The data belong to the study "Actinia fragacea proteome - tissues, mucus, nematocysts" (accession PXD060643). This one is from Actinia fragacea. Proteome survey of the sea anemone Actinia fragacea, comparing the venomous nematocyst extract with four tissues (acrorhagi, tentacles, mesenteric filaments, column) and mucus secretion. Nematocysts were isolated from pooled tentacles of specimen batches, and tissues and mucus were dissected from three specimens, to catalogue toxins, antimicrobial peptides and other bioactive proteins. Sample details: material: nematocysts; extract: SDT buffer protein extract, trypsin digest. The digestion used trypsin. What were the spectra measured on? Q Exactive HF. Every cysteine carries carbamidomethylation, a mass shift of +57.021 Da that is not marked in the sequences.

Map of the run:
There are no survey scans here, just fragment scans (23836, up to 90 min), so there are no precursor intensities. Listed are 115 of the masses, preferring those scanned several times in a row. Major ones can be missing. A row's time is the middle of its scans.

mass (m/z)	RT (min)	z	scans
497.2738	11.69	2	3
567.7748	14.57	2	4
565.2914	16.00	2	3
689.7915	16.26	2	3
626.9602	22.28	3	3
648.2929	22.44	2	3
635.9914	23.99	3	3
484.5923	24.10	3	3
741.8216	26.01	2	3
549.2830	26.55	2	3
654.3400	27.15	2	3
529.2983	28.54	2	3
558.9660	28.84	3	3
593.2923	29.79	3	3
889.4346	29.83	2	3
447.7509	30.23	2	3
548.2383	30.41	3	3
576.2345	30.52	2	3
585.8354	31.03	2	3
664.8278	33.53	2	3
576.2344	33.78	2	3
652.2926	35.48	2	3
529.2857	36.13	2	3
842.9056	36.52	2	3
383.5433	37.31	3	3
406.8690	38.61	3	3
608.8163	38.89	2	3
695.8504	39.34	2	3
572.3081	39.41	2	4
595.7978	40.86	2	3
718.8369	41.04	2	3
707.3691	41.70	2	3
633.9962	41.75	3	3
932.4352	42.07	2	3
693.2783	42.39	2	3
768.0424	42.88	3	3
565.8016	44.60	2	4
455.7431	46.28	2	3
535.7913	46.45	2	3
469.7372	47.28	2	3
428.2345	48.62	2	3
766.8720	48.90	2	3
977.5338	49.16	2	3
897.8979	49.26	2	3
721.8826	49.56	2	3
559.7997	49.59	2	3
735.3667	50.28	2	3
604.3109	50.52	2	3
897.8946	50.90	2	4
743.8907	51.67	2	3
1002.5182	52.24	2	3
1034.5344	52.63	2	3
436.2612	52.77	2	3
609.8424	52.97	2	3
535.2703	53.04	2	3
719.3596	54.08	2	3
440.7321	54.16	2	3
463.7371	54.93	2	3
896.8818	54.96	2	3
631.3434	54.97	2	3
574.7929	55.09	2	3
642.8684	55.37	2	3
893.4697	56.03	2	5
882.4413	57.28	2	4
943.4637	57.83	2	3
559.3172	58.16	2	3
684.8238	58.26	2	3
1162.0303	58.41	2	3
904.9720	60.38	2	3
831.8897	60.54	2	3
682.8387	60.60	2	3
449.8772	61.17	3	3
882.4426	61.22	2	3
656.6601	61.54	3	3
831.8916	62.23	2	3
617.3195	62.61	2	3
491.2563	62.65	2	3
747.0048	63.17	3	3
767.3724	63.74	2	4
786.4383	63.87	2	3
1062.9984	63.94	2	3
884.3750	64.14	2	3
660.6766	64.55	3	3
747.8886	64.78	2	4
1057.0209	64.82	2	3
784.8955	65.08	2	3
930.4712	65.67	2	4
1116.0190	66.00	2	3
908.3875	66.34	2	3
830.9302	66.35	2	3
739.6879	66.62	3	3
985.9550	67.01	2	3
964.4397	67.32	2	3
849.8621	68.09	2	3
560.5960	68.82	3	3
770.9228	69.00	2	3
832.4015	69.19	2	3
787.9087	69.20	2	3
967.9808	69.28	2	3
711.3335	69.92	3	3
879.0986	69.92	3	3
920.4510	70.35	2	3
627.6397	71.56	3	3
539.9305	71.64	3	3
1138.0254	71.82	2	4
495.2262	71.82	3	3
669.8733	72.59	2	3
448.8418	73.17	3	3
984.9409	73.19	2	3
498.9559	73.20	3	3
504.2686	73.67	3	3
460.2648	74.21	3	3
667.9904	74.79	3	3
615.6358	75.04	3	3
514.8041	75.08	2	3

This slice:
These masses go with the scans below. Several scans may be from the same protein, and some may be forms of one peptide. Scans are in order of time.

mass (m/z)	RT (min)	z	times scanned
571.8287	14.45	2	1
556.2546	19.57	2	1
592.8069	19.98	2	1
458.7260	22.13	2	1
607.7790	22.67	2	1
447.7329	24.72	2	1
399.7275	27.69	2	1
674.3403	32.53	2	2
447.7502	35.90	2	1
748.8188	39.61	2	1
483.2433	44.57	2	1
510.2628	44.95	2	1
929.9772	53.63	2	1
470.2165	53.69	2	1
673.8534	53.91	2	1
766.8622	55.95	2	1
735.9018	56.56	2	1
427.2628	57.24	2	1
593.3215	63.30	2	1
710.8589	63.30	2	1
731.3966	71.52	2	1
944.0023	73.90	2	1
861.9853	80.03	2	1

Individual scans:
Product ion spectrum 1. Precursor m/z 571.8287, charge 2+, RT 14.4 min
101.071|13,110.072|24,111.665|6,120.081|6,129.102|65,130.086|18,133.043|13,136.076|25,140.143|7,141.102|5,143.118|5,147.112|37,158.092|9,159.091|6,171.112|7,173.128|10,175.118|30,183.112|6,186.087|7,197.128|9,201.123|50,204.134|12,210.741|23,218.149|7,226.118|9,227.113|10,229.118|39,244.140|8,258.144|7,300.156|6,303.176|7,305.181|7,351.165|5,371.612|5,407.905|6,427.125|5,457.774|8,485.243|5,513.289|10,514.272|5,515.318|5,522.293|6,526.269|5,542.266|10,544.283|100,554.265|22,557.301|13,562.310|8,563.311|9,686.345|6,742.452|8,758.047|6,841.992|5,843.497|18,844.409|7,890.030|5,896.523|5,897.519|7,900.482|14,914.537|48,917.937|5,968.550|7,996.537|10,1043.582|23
What it could be:
  VEATARPLSAK (99%)
Source protein: Microtubule-associated protein futsch-like isoform X1 (LOC116292168, A0A6P8HHH8, Actinia tenebrosa)
Peak labels:
| m/z | ion |
|---|---|
| 129.102 | y1-H2O |
| 130.086 | y1-NH3 |
| 147.112 | y1 |
| 201.123 | a2 |
| 218.149 | y2 |
| 229.118 | b2 |
| 300.156 | b3 |
| 305.181 | y3 |
| 457.774 | y9++ |
| 513.289 | y10-H2O++ |
| 515.318 | y5 |
| 522.293 | y10++ |
| 563.311 | parent-NH3++ |
| 742.452 | y7 |
| 843.497 | y8 |
| 896.523 | y9-H2O |
| 897.519 | y9-NH3 |
| 914.537 | y9 |
| 968.550 | a10 |
| 996.537 | b10 |
| 1043.582 | y10 |

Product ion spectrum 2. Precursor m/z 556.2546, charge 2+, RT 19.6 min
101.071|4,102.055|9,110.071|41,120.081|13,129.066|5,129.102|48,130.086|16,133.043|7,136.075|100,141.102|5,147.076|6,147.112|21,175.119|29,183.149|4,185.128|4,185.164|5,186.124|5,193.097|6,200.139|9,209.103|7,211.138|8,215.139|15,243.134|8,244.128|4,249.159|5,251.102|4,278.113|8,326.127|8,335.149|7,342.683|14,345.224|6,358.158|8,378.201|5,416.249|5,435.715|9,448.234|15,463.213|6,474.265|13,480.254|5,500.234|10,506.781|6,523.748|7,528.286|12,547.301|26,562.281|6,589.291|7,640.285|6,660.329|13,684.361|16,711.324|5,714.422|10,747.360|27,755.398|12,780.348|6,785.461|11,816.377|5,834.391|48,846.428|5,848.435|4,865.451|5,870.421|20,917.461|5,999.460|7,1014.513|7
What it could be:
  GGYSSADEGIR (99%)
Source protein: Uncharacterized protein LOC116290008 (LOC116290008, A0A6P8H8T6, Actinia tenebrosa)
Peak labels:
| m/z | ion |
|---|---|
| 102.055 | immonium E |
| 136.075 | immonium Y |
| 175.119 | y1 |
| 278.113 | b3 |
| 345.224 | y3 |
| 474.265 | y4 |
| 589.291 | y5 |
| 660.329 | y6 |
| 747.360 | y7 |
| 816.377 | y8-H2O |
| 834.391 | y8 |
Probable co-eluting peptide: LEDAHVICR, charge 2, m/z 556.78; its peaks: b2 243.134, y2 335.149, b3 358.158, y3 448.234, y4 547.301, y5 684.361, y6 755.398, y7 870.421, y8 999.460

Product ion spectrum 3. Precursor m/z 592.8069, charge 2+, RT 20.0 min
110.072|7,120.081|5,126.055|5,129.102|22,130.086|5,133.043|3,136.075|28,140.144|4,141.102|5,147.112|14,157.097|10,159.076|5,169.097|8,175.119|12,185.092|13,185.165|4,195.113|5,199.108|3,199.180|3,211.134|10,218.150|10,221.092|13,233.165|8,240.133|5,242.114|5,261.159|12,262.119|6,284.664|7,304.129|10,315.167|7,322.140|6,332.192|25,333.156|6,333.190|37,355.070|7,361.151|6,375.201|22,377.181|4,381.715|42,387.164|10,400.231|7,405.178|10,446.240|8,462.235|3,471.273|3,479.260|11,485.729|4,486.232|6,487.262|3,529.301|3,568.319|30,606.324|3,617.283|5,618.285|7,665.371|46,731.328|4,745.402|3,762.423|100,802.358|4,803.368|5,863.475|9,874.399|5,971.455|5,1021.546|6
What it could be:
  YGTTPPPAPQR (99%)
Source protein: Uncharacterized protein LOC116290008 (LOC116290008, A0A6P8H8T6, Actinia tenebrosa)
Peak labels:
| m/z | ion |
|---|---|
| 136.075 | immonium Y |
| 141.102 | int PA-CO |
| 159.076 | int GT |
| 169.097 | int PA |
| 175.119 | y1 |
| 195.113 | int PP |
| 199.108 | int TP |
| 221.092 | b2 |
| 284.664 | y5++ |
| 304.129 | b3-H2O |
| 322.140 | b3 |
| 333.190 | y6++ |
| 381.715 | y7++ |
| 400.231 | y3 |
| 405.178 | b4-H2O |
| 471.273 | y4 |
| 568.319 | y5 |
| 617.283 | b6 |
| 665.371 | y6 |
| 745.402 | y7-NH3 |
| 762.423 | y7 |
| 863.475 | y8 |
| 1021.546 | y10 |

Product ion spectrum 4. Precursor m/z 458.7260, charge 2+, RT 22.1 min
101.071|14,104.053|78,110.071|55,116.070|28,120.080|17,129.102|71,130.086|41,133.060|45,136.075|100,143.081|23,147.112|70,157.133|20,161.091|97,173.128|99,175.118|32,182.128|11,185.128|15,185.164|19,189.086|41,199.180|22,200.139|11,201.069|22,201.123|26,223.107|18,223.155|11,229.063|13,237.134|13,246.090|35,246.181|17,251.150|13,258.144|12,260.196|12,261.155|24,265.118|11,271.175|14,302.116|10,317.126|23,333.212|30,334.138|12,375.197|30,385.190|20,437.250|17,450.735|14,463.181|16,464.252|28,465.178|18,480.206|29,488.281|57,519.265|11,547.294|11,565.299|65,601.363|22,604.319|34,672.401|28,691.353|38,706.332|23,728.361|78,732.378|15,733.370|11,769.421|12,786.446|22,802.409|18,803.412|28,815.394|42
What it could be:
  TSYTMSVK (99%)
Source protein: Uncharacterized protein LOC116290008 (LOC116290008, A0A6P8H8T6, Actinia tenebrosa)
Peak labels:
| m/z | ion |
|---|---|
| 104.053 | immonium M |
| 129.102 | y1-H2O |
| 130.086 | y1-NH3 |
| 136.075 | immonium Y |
| 147.112 | y1 |
| 161.091 | a2 |
| 189.086 | b2 |
| 246.181 | y2 |
| 333.212 | y3 |
| 334.138 | b3-H2O |
| 464.252 | y4 |
| 547.294 | y5-H2O |
| 565.299 | y5 |
| 728.361 | y6 |
| 815.394 | y7 |

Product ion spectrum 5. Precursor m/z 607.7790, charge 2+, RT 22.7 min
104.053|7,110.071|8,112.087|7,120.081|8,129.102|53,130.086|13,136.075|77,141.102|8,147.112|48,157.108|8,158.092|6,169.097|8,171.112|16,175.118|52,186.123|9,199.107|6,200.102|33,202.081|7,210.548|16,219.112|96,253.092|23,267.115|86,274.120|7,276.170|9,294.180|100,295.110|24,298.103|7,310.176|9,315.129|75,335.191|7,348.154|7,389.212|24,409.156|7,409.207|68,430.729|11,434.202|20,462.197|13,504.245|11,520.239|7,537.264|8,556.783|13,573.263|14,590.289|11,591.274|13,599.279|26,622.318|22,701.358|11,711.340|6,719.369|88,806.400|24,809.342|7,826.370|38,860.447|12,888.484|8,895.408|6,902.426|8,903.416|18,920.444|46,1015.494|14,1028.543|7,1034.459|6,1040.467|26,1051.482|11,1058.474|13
What it could be:
  YMNSPPNTYK (99%)
Source protein: Mitochondrial uncoupling protein 3-like (LOC116300236, A0A6P8IEX6, Actinia tenebrosa)
Peak labels:
| m/z | ion |
|---|---|
| 104.053 | immonium M |
| 129.102 | y1-H2O |
| 130.086 | y1-NH3 |
| 136.075 | immonium Y |
| 147.112 | y1 |
| 267.115 | a2 |
| 295.110 | b2 |
| 310.176 | y2 |
| 409.156 | b3 |
| 573.263 | int PPNTY |
| 622.318 | y5 |
| 701.358 | y6-H2O |
| 719.369 | y6 |
| 806.400 | y7 |
| 902.426 | y8-H2O |
| 903.416 | y8-NH3 |
| 920.444 | y8 |
| 1034.459 | y9-NH3 |
| 1051.482 | y9 |

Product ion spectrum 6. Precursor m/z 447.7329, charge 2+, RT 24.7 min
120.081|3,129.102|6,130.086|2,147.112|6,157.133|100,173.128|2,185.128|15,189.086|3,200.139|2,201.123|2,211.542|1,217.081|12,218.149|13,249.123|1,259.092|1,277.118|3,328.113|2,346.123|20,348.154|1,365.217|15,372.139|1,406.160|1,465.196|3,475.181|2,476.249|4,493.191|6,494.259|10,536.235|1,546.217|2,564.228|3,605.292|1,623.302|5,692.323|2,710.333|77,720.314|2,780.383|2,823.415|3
What it could be:
  AISEEFAK (99%)
Source protein: Betaine--homocysteine S-methyltransferase 1-like (LOC116294619, A0A6P8HSE7, Actinia tenebrosa)
Peak labels:
| m/z | ion |
|---|---|
| 120.081 | immonium F |
| 129.102 | y1-H2O |
| 130.086 | y1-NH3 |
| 147.112 | y1 |
| 157.133 | a2 |
| 185.128 | b2 |
| 189.086 | int SE-CO |
| 200.139 | y2-H2O |
| 201.123 | y2-NH3 |
| 217.081 | int SE |
| 218.149 | y2 |
| 249.123 | int EF-CO |
| 259.092 | int EE |
| 277.118 | int EF |
| 328.113 | int SEE-H2O |
| 346.123 | int SEE |
| 348.154 | int EFA |
| 365.217 | y3 |
| 406.160 | int EEF |
| 476.249 | y4-H2O |
| 493.191 | int SEEF |
| 494.259 | y4 |
| 605.292 | y5-H2O |
| 623.302 | y5 |
| 692.323 | y6-H2O |
| 710.333 | y6 |
| 823.415 | y7 |

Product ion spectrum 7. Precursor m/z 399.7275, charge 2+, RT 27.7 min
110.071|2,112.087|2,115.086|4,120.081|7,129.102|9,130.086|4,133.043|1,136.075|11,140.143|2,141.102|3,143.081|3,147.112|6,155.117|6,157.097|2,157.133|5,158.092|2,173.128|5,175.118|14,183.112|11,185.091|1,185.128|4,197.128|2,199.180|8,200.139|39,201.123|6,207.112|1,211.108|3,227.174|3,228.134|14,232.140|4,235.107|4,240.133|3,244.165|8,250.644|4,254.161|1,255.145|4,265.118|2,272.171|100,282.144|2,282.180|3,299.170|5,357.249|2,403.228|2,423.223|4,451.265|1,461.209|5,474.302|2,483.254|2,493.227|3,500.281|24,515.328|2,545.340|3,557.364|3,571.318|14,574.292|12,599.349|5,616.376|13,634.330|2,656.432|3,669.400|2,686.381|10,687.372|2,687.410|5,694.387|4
What it could be:
  NLAIDPR (95%)
Source protein: Uncharacterized protein LOC116290008 (LOC116290008, A0A6P8H8T6, Actinia tenebrosa)
Peak labels:
| m/z | ion |
|---|---|
| 112.087 | immonium R-NH3 |
| 157.133 | int LA-CO |
| 158.092 | y1-NH3 |
| 175.118 | y1 |
| 185.128 | int LA |
| 200.139 | a2 |
| 211.108 | b2-NH3 |
| 228.134 | b2 |
| 250.644 | y4++ |
| 254.161 | y2-H2O |
| 255.145 | y2-NH3 |
| 272.171 | y2 |
| 282.144 | b3-NH3 |
| 299.170 | b3 |
| 483.254 | y4-NH3 |
| 500.281 | y4 |
| 571.318 | y5 |

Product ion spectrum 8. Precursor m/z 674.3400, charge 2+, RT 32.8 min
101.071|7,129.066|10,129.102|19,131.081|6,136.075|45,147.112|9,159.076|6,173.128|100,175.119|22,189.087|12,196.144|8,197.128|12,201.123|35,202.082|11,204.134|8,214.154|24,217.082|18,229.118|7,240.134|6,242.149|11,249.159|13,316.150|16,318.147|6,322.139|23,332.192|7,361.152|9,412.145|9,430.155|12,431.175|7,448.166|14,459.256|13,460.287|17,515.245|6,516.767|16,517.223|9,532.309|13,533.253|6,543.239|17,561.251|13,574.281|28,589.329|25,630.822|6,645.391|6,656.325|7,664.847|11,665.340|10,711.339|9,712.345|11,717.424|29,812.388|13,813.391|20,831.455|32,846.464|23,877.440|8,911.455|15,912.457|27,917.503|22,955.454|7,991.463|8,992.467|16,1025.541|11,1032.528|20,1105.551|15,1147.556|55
What it could be:
  SESNVGEISLQGK (90%)
Source protein: Autophagy-related protein 16-1-like (LOC116291717, A0A6P8HQ68, Actinia tenebrosa)
Peak labels:
| m/z | ion |
|---|---|
| 101.071 | immonium Q |
| 129.102 | y1-H2O |
| 147.112 | y1 |
| 189.087 | a2 |
| 204.134 | y2 |
| 217.082 | b2 |
| 332.192 | y3 |
| 517.223 | b5 |
| 532.309 | y5 |
| 630.822 | y12++ |
| 645.391 | y6 |
| 665.340 | parent-H2O++ |
| 831.455 | y8 |

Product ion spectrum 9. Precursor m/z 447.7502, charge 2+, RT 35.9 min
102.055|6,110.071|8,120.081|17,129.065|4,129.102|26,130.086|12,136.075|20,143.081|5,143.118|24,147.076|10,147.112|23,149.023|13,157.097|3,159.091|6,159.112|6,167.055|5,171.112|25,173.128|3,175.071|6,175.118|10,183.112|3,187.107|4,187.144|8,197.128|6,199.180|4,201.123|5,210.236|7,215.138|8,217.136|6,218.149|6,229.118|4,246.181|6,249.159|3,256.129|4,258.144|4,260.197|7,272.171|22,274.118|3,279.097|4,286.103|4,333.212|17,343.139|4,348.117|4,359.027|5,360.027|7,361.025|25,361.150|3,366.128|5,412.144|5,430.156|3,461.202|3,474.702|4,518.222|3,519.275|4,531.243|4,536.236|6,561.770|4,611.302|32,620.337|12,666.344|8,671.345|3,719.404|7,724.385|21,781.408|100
What it could be:
  IGLYDSVK (99%)
Source protein: Mitochondrial uncoupling protein 3-like (LOC116300236, A0A6P8IEX6, Actinia tenebrosa)
Peak labels:
| m/z | ion |
|---|---|
| 129.102 | y1-H2O |
| 130.086 | y1-NH3 |
| 136.075 | immonium Y |
| 143.118 | a2 |
| 147.112 | y1 |
| 159.112 | int SV-CO |
| 171.112 | b2 |
| 187.107 | int SV |
| 246.181 | y2 |
| 279.097 | int YD |
| 333.212 | y3 |
| 348.117 | int YDS-H2O |
| 366.128 | int YDS |
| 611.302 | y5 |
| 724.385 | y6 |
| 781.408 | y7 |

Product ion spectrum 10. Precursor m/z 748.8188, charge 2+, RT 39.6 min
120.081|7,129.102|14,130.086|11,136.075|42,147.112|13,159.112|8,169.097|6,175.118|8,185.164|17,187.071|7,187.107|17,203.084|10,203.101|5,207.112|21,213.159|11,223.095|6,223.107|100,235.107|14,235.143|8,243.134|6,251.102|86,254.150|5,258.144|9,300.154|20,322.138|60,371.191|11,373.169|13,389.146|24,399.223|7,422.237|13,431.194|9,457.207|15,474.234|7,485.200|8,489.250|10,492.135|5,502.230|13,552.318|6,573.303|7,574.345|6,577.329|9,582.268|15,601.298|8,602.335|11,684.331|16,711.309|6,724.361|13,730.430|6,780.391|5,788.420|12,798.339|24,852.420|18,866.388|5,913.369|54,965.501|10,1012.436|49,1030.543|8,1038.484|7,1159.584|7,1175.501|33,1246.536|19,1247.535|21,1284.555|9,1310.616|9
What it could be:
  SYAYVDSECFQK (99%)
Source protein: Uncharacterized protein LOC116292684 (LOC116292684, A0A6P8HHL7, Actinia tenebrosa)
Peak labels:
| m/z | ion |
|---|---|
| 120.081 | immonium F |
| 129.102 | y1-H2O |
| 130.086 | y1-NH3 |
| 136.075 | immonium Y |
| 147.112 | y1 |
| 207.112 | int YA-CO |
| 223.107 | a2 |
| 235.107 | int YA |
| 251.102 | b2 |
| 258.144 | y2-NH3 |
| 322.138 | b3 |
| 422.237 | y3 |
| 457.207 | a4 |
| 485.200 | b4 |
| 492.135 | int DSEC |
| 582.268 | y4 |
| 711.309 | y5 |
| 798.339 | y6 |
| 913.369 | y7 |
| 1012.436 | y8 |
| 1175.501 | y9 |
| 1246.536 | y10 |
| 1247.535 | y10 M+1 |

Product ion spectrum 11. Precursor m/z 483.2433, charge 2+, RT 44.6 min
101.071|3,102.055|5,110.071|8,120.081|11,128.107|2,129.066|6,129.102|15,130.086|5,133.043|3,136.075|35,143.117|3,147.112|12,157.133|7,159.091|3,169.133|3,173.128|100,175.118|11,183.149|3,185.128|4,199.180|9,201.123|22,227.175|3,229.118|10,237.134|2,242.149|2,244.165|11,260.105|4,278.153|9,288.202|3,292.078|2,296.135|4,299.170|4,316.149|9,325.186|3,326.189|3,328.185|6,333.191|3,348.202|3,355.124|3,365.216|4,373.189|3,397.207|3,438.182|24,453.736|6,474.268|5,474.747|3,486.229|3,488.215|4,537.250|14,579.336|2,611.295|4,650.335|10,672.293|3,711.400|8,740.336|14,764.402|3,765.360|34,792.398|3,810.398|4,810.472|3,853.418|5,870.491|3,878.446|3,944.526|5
What it could be:
  SLDLVCMK (99%)
Source protein: Septin (LOC116290636, A0A6P8HEZ4, Actinia tenebrosa)
Peak labels:
| m/z | ion |
|---|---|
| 129.102 | y1-H2O |
| 130.086 | y1-NH3 |
| 133.043 | immonium C(cam) |
| 147.112 | y1 |
| 173.128 | a2 |
| 201.123 | b2 |
| 229.118 | int LD |
| 260.105 | int VC |
| 278.153 | y2 |
| 292.078 | int CM |
| 316.149 | b3 |
| 328.185 | int DLV |
| 373.189 | int LVC |
| 438.182 | y3 |
| 488.215 | int DLVC |
| 537.250 | y4 |
| 650.335 | y5 |
| 765.360 | y6 |
| 878.446 | y7 |

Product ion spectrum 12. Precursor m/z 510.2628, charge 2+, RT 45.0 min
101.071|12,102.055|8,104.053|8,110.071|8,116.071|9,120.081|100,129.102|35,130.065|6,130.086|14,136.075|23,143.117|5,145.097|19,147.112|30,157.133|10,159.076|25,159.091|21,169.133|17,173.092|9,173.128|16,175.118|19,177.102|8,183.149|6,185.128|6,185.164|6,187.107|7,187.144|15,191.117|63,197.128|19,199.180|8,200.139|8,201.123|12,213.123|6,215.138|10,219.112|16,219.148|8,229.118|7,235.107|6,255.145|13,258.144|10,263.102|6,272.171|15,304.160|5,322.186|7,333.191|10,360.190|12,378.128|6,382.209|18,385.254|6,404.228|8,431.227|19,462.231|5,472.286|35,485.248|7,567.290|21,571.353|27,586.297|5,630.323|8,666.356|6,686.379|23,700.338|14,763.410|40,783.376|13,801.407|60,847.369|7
What it could be:
  AFDDVSLPR (99%)
Source protein: Uncharacterized protein LOC116290008 (LOC116290008, A0A6P8H8T6, Actinia tenebrosa)
Peak labels:
| m/z | ion |
|---|---|
| 120.081 | immonium F |
| 175.118 | y1 |
| 191.117 | a2 |
| 219.112 | b2 |
| 255.145 | y2-NH3 |
| 272.171 | y2 |
| 378.128 | int FDD |
| 385.254 | y3 |
| 472.286 | y4 |
| 571.353 | y5 |
| 686.379 | y6 |
| 801.407 | y7 |
Probable co-eluting peptide: TGVPVYAWK, charge 2, m/z 510.78; its peaks: y1 147.112, b2 159.076, b3 258.144, y2 333.191, y3 404.228, y4 567.290, y5 666.356, y6 763.410

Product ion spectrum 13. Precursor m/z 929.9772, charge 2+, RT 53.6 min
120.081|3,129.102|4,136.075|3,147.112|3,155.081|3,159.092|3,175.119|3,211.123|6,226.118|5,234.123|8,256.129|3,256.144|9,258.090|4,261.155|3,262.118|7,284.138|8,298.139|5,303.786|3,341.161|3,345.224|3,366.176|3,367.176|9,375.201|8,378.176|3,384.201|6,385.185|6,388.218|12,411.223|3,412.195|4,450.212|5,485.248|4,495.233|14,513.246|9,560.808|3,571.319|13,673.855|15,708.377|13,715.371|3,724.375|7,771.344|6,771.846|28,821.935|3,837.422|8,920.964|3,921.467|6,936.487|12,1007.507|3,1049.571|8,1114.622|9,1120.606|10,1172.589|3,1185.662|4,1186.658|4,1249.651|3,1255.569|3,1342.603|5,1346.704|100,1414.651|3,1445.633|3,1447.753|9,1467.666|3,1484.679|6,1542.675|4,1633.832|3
What it could be:
  AGPWTPEAIVEHPEAVR (99%)
Source protein: Betaine--homocysteine S-methyltransferase 1-like (LOC116294619, A0A6P8HSE7, Actinia tenebrosa)
Peak labels:
| m/z | ion |
|---|---|
| 155.081 | int GP |
| 159.092 | immonium W |
| 175.119 | y1 |
| 226.118 | b3 |
| 256.144 | int PW-CO |
| 284.138 | int PW |
| 298.139 | int PEA |
| 341.161 | int GPW |
| 345.224 | y3 |
| 366.176 | int VEH |
| 367.176 | int PWT-H2O |
| 384.201 | a4 |
| 385.185 | int PWT |
| 411.223 | int PEAI |
| 412.195 | b4 |
| 485.248 | a5 |
| 495.233 | b5-H2O |
| 513.246 | b5 |
| 560.808 | y10++ |
| 571.319 | y5 |
| 673.855 | y12++ |
| 708.377 | y6 |
| 715.371 | y13-H2O++ |
| 724.375 | y13++ |
| 837.422 | y7 |
| 920.964 | parent-H2O++ |
| 921.467 | parent-NH3++ |
| 936.487 | y8 |
| 1049.571 | y9 |
| 1120.606 | y10 |
| 1249.651 | y11 |
| 1346.704 | y12 |
| 1447.753 | y13 |
| 1633.832 | y14 |

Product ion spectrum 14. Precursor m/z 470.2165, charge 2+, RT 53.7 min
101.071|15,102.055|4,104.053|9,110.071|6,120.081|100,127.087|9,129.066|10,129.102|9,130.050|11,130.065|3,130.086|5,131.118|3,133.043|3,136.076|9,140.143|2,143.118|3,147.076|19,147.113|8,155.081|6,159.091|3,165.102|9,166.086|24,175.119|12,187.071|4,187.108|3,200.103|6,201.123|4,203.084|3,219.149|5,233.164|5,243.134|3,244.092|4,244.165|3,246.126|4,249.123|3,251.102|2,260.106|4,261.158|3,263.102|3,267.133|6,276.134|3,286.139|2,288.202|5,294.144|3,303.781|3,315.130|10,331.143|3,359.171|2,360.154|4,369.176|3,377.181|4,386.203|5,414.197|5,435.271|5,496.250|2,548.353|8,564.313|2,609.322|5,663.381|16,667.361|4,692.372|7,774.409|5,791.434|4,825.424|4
What it could be:
  AGADVMQTF (99%)
Source protein: Betaine--homocysteine S-methyltransferase 1-like (LOC116294619, A0A6P8HSE7, Actinia tenebrosa)
Peak labels:
| m/z | ion |
|---|---|
| 101.071 | a2 |
| 104.053 | immonium M |
| 120.081 | immonium F |
| 129.066 | b2 |
| 166.086 | y1 |
| 187.071 | int AD |
| 200.103 | b3 |
| 244.092 | int GAD |
| 249.123 | y2-H2O |
| 260.106 | int MQ |
| 267.133 | y2 |
| 286.139 | int ADV |
| 315.130 | b4 |
| 359.171 | int VMQ |
| 377.181 | y3-H2O |
| 386.203 | a5 |
| 414.197 | b5 |

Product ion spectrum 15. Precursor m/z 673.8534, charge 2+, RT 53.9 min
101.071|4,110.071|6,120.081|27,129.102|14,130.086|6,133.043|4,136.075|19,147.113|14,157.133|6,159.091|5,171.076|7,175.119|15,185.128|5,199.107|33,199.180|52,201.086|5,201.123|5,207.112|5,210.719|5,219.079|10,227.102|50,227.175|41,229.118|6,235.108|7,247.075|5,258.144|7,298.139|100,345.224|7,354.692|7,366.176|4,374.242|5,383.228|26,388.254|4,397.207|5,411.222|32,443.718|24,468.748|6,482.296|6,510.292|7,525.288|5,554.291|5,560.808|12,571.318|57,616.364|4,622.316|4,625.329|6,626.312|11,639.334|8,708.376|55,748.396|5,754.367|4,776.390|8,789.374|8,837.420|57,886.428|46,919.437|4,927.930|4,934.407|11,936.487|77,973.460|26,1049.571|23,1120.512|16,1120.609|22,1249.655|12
Against scan 13, the neutral mass is about 512.25 Da lighter. The peaks in common include that scan's y5, y6, y7, y8, y9, y10, y10++ and y11.
What it could be:
  PEAIVEHPEAVR (99%)
Source protein: Betaine--homocysteine S-methyltransferase 1-like (LOC116294619, A0A6P8HSE7, Actinia tenebrosa)
Peak labels:
| m/z | ion |
|---|---|
| 110.071 | immonium H |
| 157.133 | int AI-CO |
| 175.119 | y1 |
| 185.128 | int AI |
| 199.107 | a2 |
| 201.086 | int EA |
| 201.123 | int VE-CO |
| 227.102 | b2 |
| 229.118 | int VE |
| 298.139 | b3 |
| 345.224 | y3 |
| 354.692 | y6++ |
| 366.176 | int VEH |
| 383.228 | a4 |
| 397.207 | int PEAV |
| 411.222 | b4 |
| 468.748 | y8++ |
| 482.296 | a5 |
| 510.292 | b5 |
| 525.288 | y9++ |
| 554.291 | y5-NH3 |
| 560.808 | y10++ |
| 571.318 | y5 |
| 625.329 | y11++ |
| 639.334 | b6 |
| 708.376 | y6 |
| 748.396 | a7 |
| 776.390 | b7 |
| 837.420 | y7 |
| 936.487 | y8 |
| 1049.571 | y9 |
| 1120.609 | y10 |
| 1249.655 | y11 |

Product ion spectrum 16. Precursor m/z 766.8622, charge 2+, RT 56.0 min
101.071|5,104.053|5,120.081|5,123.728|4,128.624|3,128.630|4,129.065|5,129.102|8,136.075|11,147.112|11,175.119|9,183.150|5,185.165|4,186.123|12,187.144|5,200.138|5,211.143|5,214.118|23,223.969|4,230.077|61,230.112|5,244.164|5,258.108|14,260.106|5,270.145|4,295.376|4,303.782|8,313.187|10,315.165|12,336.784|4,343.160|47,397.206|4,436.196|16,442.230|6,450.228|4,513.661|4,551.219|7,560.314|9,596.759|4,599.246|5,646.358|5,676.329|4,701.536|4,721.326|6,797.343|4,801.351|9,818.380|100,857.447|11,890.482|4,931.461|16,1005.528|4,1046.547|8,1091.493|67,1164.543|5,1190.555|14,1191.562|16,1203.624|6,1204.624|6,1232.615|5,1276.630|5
What it could be:
  DNLVCIPAVDCTR (99%)
Source protein: Uncharacterized protein LOC116292684 (LOC116292684, A0A6P8HHL7, Actinia tenebrosa)
Peak labels:
| m/z | ion |
|---|---|
| 175.119 | y1 |
| 183.150 | int IP-CO |
| 211.143 | int IP |
| 230.077 | b2 |
| 260.106 | int VC |
| 315.165 | a3 |
| 343.160 | b3 |
| 436.196 | y3 |
| 442.230 | b4 |
| 551.219 | y4 |
| 721.326 | y6 |
| 801.351 | y7-NH3 |
| 818.380 | y7 |
| 931.461 | y8 |
| 1091.493 | y9 |
| 1190.555 | y10 |
| 1191.562 | y10 M+1 |

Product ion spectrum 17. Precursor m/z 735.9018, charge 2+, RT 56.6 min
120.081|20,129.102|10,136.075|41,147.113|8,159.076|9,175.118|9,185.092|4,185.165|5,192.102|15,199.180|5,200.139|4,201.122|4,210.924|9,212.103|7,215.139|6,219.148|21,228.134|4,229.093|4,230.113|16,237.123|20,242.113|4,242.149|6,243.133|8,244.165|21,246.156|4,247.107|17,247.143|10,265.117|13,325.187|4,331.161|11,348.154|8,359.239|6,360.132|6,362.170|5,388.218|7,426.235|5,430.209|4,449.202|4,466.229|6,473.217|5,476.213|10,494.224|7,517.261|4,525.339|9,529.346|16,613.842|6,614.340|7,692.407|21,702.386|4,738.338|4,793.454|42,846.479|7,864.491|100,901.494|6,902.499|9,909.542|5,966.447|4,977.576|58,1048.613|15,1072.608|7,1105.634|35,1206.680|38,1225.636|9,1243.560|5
What it could be:
  YTTGAIATYGIIAR (99%)
Source protein: Mitochondrial uncoupling protein 3-like (LOC116300236, A0A6P8IEX6, Actinia tenebrosa)
Peak labels:
| m/z | ion |
|---|---|
| 136.075 | immonium Y |
| 159.076 | int TG |
| 175.118 | y1 |
| 212.103 | int TGA-H2O |
| 230.113 | int TGA |
| 237.123 | a2 |
| 242.149 | int GAI |
| 246.156 | y2 |
| 247.107 | b2-H2O |
| 265.117 | b2 |
| 331.161 | int TTGA |
| 348.154 | b3-H2O |
| 359.239 | y3 |
| 466.229 | a5 |
| 476.213 | b5-H2O |
| 494.224 | b5 |
| 529.346 | y5 |
| 692.407 | y6 |
| 793.454 | y7 |
| 846.479 | y8-H2O |
| 864.491 | y8 |
| 977.576 | y9 |
| 1048.613 | y10 |
| 1105.634 | y11 |
| 1206.680 | y12 |
| 1225.636 | b12 |

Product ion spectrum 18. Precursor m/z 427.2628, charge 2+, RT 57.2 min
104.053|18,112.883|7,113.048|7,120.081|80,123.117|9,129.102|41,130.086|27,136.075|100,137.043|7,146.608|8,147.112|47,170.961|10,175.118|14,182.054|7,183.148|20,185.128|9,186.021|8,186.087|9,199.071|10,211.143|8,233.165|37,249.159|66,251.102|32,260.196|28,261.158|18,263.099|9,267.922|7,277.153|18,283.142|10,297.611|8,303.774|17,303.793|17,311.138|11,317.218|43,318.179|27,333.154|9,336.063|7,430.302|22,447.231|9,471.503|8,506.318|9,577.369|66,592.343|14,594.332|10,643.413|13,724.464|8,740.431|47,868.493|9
What it could be:
  IYFIGLK (99%)
Source protein: PITH domain-containing protein CG6153-like (LOC116295059, A0A6P8I175, Actinia tenebrosa)
Peak labels:
| m/z | ion |
|---|---|
| 120.081 | immonium F |
| 129.102 | y1-H2O |
| 130.086 | y1-NH3 |
| 136.075 | immonium Y |
| 147.112 | y1 |
| 233.165 | int FI-CO |
| 249.159 | a2 |
| 260.196 | y2 |
| 261.158 | int FI |
| 277.153 | b2 |
| 283.142 | int YF-CO |
| 311.138 | int YF |
| 317.218 | y3 |
| 318.179 | int FIG |
| 430.302 | y4 |
| 577.369 | y5 |
| 594.332 | b5 |
| 740.431 | y6 |

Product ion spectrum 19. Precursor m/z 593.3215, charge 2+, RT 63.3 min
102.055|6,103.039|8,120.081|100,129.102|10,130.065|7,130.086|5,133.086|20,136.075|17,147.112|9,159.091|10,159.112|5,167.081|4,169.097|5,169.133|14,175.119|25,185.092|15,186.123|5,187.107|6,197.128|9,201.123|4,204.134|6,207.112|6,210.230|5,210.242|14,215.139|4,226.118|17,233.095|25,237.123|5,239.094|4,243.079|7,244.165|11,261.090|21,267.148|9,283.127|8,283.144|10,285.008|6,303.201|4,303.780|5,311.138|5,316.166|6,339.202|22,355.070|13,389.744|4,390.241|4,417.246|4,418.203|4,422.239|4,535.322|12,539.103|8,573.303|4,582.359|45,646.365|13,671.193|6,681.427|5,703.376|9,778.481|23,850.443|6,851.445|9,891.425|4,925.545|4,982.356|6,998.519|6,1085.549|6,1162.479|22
What it could be:
  EMFPVPQLPK (99%)
Source protein: Uncharacterized protein LOC116290008 (LOC116290008, A0A6P8H8T6, Actinia tenebrosa)
Peak labels:
| m/z | ion |
|---|---|
| 102.055 | a1 |
| 120.081 | immonium F |
| 129.102 | y1-H2O |
| 130.086 | y1-NH3 |
| 147.112 | y1 |
| 233.095 | a2 |
| 243.079 | b2-H2O |
| 244.165 | y2 |
| 261.090 | b2 |
| 339.202 | int PQL |
| 389.744 | y7++ |
| 422.239 | int PVPQ |
| 535.322 | int PVPQL |
| 582.359 | y5 |
| 681.427 | y6 |
| 778.481 | y7 |
| 925.545 | y8 |

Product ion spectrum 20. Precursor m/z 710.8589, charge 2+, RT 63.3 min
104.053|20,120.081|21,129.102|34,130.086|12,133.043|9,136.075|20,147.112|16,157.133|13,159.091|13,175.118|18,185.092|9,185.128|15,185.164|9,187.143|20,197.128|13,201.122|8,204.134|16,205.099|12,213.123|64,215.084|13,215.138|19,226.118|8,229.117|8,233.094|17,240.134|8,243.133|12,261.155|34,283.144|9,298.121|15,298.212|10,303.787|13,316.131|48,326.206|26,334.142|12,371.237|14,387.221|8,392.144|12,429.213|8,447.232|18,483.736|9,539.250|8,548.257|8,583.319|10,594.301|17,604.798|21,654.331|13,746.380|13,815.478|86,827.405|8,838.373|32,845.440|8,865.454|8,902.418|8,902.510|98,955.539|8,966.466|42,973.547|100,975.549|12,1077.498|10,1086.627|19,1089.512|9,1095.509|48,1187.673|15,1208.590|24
What it could be:
  [Acetyl]-AVLEKEDFWGGK (99%)
Source protein: Nucleoplasmin-like protein ANO39 isoform X1 (LOC116292269, A0A6P8HKJ5, Actinia tenebrosa)
Peak labels:
| m/z | ion |
|---|---|
| 120.081 | immonium F |
| 129.102 | y1-H2O |
| 130.086 | y1-NH3 |
| 147.112 | y1 |
| 159.091 | immonium W |
| 185.128 | a2 |
| 204.134 | y2 |
| 213.123 | b2 |
| 261.155 | y3 |
| 298.212 | a3 |
| 326.206 | b3 |
| 392.144 | int EDF |
| 447.232 | y4 |
| 483.736 | y8++ |
| 539.250 | y9-H2O++ |
| 548.257 | y9++ |
| 594.301 | y5 |
| 604.798 | y10++ |
| 654.331 | y11++ |
| 827.405 | b7 |
| 838.373 | y7 |
| 966.466 | y8 |
| 1077.498 | y9-H2O |
| 1095.509 | y9 |
| 1208.590 | y10 |

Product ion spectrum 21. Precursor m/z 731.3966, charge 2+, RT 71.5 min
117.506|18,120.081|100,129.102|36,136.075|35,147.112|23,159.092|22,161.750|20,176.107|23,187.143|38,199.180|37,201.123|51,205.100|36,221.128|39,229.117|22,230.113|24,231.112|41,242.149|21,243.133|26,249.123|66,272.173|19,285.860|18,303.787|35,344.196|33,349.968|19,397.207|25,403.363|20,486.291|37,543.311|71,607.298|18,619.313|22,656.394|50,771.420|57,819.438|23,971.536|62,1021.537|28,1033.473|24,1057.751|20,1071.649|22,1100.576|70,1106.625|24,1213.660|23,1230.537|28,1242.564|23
What it could be:
  FTIETVDIGPIEK (99%)
Source protein: Uncharacterized protein LOC116290008 (LOC116290008, A0A6P8H8T6, Actinia tenebrosa)
Peak labels:
| m/z | ion |
|---|---|
| 120.081 | immonium F |
| 129.102 | y1-H2O |
| 147.112 | y1 |
| 201.123 | int TV |
| 221.128 | a2 |
| 229.117 | int DI |
| 231.112 | b2-H2O |
| 243.133 | int IE |
| 249.123 | b2 |
| 344.196 | b3-H2O |
| 397.207 | int GPIE |
| 486.291 | y4 |
| 543.311 | y5 |
| 656.394 | y6 |
| 771.420 | y7 |
| 971.536 | y9 |
| 1100.576 | y10 |
| 1213.660 | y11 |

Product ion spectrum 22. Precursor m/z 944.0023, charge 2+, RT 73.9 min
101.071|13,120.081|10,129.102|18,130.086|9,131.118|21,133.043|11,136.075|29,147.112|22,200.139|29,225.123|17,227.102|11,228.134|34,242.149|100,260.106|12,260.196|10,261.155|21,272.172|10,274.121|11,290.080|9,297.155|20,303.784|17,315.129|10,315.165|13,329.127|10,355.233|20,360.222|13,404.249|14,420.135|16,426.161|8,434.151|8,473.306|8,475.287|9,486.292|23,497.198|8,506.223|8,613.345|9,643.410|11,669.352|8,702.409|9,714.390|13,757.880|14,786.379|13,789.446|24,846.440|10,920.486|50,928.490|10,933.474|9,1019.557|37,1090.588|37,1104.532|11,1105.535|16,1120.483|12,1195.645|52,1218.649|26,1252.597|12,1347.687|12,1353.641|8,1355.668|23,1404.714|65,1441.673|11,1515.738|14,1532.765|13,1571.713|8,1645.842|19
What it could be:
  LQIQGEQAVMSNIASGIK (99%)
Source protein: Mitochondrial uncoupling protein 3-like (LOC116300236, A0A6P8IEX6, Actinia tenebrosa)
Peak labels:
| m/z | ion |
|---|---|
| 101.071 | immonium Q |
| 129.102 | y1-H2O |
| 130.086 | y1-NH3 |
| 147.112 | y1 |
| 200.139 | int NI-CO |
| 225.123 | b2-NH3 |
| 228.134 | int NI |
| 242.149 | b2 |
| 260.196 | y2 |
| 297.155 | int SNI-H2O |
| 315.129 | int QGE |
| 315.165 | int SNI |
| 355.233 | b3 |
| 404.249 | y4 |
| 475.287 | y5 |
| 669.352 | b6 |
| 702.409 | y7 |
| 757.880 | y15-H2O++ |
| 789.446 | y8 |
| 920.486 | y9 |
| 1019.557 | y10 |
| 1090.588 | y11 |
| 1218.649 | y12 |
| 1347.687 | y13 |
| 1404.714 | y14 |
| 1515.738 | y15-NH3 |
| 1532.765 | y15 |
| 1645.842 | y16 |

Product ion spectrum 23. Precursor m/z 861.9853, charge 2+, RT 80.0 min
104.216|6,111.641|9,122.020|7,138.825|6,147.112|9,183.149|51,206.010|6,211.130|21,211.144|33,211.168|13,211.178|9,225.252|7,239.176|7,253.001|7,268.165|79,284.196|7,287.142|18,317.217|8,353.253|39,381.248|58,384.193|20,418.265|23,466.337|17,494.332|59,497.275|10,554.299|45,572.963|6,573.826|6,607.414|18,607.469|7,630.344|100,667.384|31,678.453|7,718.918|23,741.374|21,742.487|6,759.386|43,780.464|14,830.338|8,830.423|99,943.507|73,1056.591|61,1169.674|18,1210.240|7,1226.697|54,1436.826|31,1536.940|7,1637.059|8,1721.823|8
What it could be:
  [Acetyl]-MIPIGLLLAEPDTGLK (99%)
Source protein: Uncharacterized protein LOC116292684 (LOC116292684, A0A6P8HHL7, Actinia tenebrosa)
Peak labels:
| m/z | ion |
|---|---|
| 147.112 | y1 |
| 183.149 | int IP-CO |
| 211.144 | int IP |
| 268.165 | int PIG |
| 284.196 | int IGL |
| 287.142 | b2 |
| 317.217 | y3 |
| 381.248 | int IPIG |
| 384.193 | b3 |
| 418.265 | y4 |
| 494.332 | int PIGLL |
| 497.275 | b4 |
| 554.299 | b5 |
| 607.414 | int PIGLLL |
| 630.344 | y6 |
| 667.384 | b6 |
| 718.918 | y14++ |
| 741.374 | y7-H2O |
| 759.386 | y7 |
| 780.464 | b7 |
| 830.423 | y8 |
| 943.507 | y9 |
| 1056.591 | y10 |
| 1169.674 | y11 |
| 1226.697 | y12 |
| 1436.826 | y14 |

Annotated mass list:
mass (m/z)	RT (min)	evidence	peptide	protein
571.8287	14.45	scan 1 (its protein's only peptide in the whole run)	VEATARPLSAK	Microtubule-associated protein futsch-like isoform X1 (A0A6P8HHH8) (rests on one peptide)
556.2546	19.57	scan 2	GGYSSADEGIR	Uncharacterized protein LOC116290008 (A0A6P8H8T6)
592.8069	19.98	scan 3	YGTTPPPAPQR	Uncharacterized protein LOC116290008 (A0A6P8H8T6)
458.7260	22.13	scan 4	TSYTMSVK	Uncharacterized protein LOC116290008 (A0A6P8H8T6)
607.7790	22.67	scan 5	YMNSPPNTYK	Mitochondrial uncoupling protein 3-like (A0A6P8IEX6)
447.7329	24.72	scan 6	AISEEFAK	Betaine--homocysteine S-methyltransferase 1-like (A0A6P8HSE7)
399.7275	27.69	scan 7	NLAIDPR	Uncharacterized protein LOC116290008 (A0A6P8H8T6)
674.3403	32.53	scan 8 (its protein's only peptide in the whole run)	SESNVGEISLQGK	Autophagy-related protein 16-1-like (A0A6P8HQ68) (rests on one peptide)
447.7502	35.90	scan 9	IGLYDSVK	Mitochondrial uncoupling protein 3-like (A0A6P8IEX6)
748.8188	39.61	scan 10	SYAYVDSECFQK	Uncharacterized protein LOC116292684 (A0A6P8HHL7)
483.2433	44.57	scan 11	SLDLVCMK	Septin (A0A6P8HEZ4)
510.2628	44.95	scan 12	AFDDVSLPR	Uncharacterized protein LOC116290008 (A0A6P8H8T6)
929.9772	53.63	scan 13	AGPWTPEAIVEHPEAVR	Betaine--homocysteine S-methyltransferase 1-like (A0A6P8HSE7)
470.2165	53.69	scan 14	AGADVMQTF	Betaine--homocysteine S-methyltransferase 1-like (A0A6P8HSE7)
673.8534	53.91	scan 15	PEAIVEHPEAVR	Betaine--homocysteine S-methyltransferase 1-like (A0A6P8HSE7)
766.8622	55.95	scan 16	DNLVCIPAVDCTR	Uncharacterized protein LOC116292684 (A0A6P8HHL7)
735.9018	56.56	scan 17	YTTGAIATYGIIAR	Mitochondrial uncoupling protein 3-like (A0A6P8IEX6)
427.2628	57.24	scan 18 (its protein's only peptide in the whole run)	IYFIGLK	PITH domain-containing protein CG6153-like (A0A6P8I175) (rests on one peptide)
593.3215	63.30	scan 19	EMFPVPQLPK	Uncharacterized protein LOC116290008 (A0A6P8H8T6)
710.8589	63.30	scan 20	[Acetyl]-AVLEKEDFWGGK	Nucleoplasmin-like protein ANO39 isoform X1 (A0A6P8HKJ5)
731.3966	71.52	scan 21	FTIETVDIGPIEK	Uncharacterized protein LOC116290008 (A0A6P8H8T6)
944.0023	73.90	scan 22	LQIQGEQAVMSNIASGIK	Mitochondrial uncoupling protein 3-like (A0A6P8IEX6)
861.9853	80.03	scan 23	[Acetyl]-MIPIGLLLAEPDTGLK	Uncharacterized protein LOC116292684 (A0A6P8HHL7)

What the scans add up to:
- Scans 2, 3, 4, 7, 12, 19 and 21: 7 peptides of Uncharacterized protein LOC116290008 (LOC116290008, A0A6P8H8T6, Actinia tenebrosa). These scans cover residues 110-120, 313-330, 631-641, 835-847, 1513-1519 and 1641-1649 of its 1753 residues.
- Scans 5, 9, 17 and 22: 4 peptides of Mitochondrial uncoupling protein 3-like (LOC116300236, A0A6P8IEX6, Actinia tenebrosa). These scans cover residues 40-57, 103-110, 158-171 and 245-254 of its 316 residues.
- Scans 6, 13, 14 and 15: 4 peptides of Betaine--homocysteine S-methyltransferase 1-like (LOC116294619, A0A6P8HSE7, Actinia tenebrosa). These scans cover residues 35-51, 60-68 and 303-310 of its 404 residues.
- Scans 10, 16 and 23: 3 peptides of Uncharacterized protein LOC116292684 (LOC116292684, A0A6P8HHL7, Actinia tenebrosa). These scans cover residues 1-16, 461-473 and 515-526 of its 854 residues.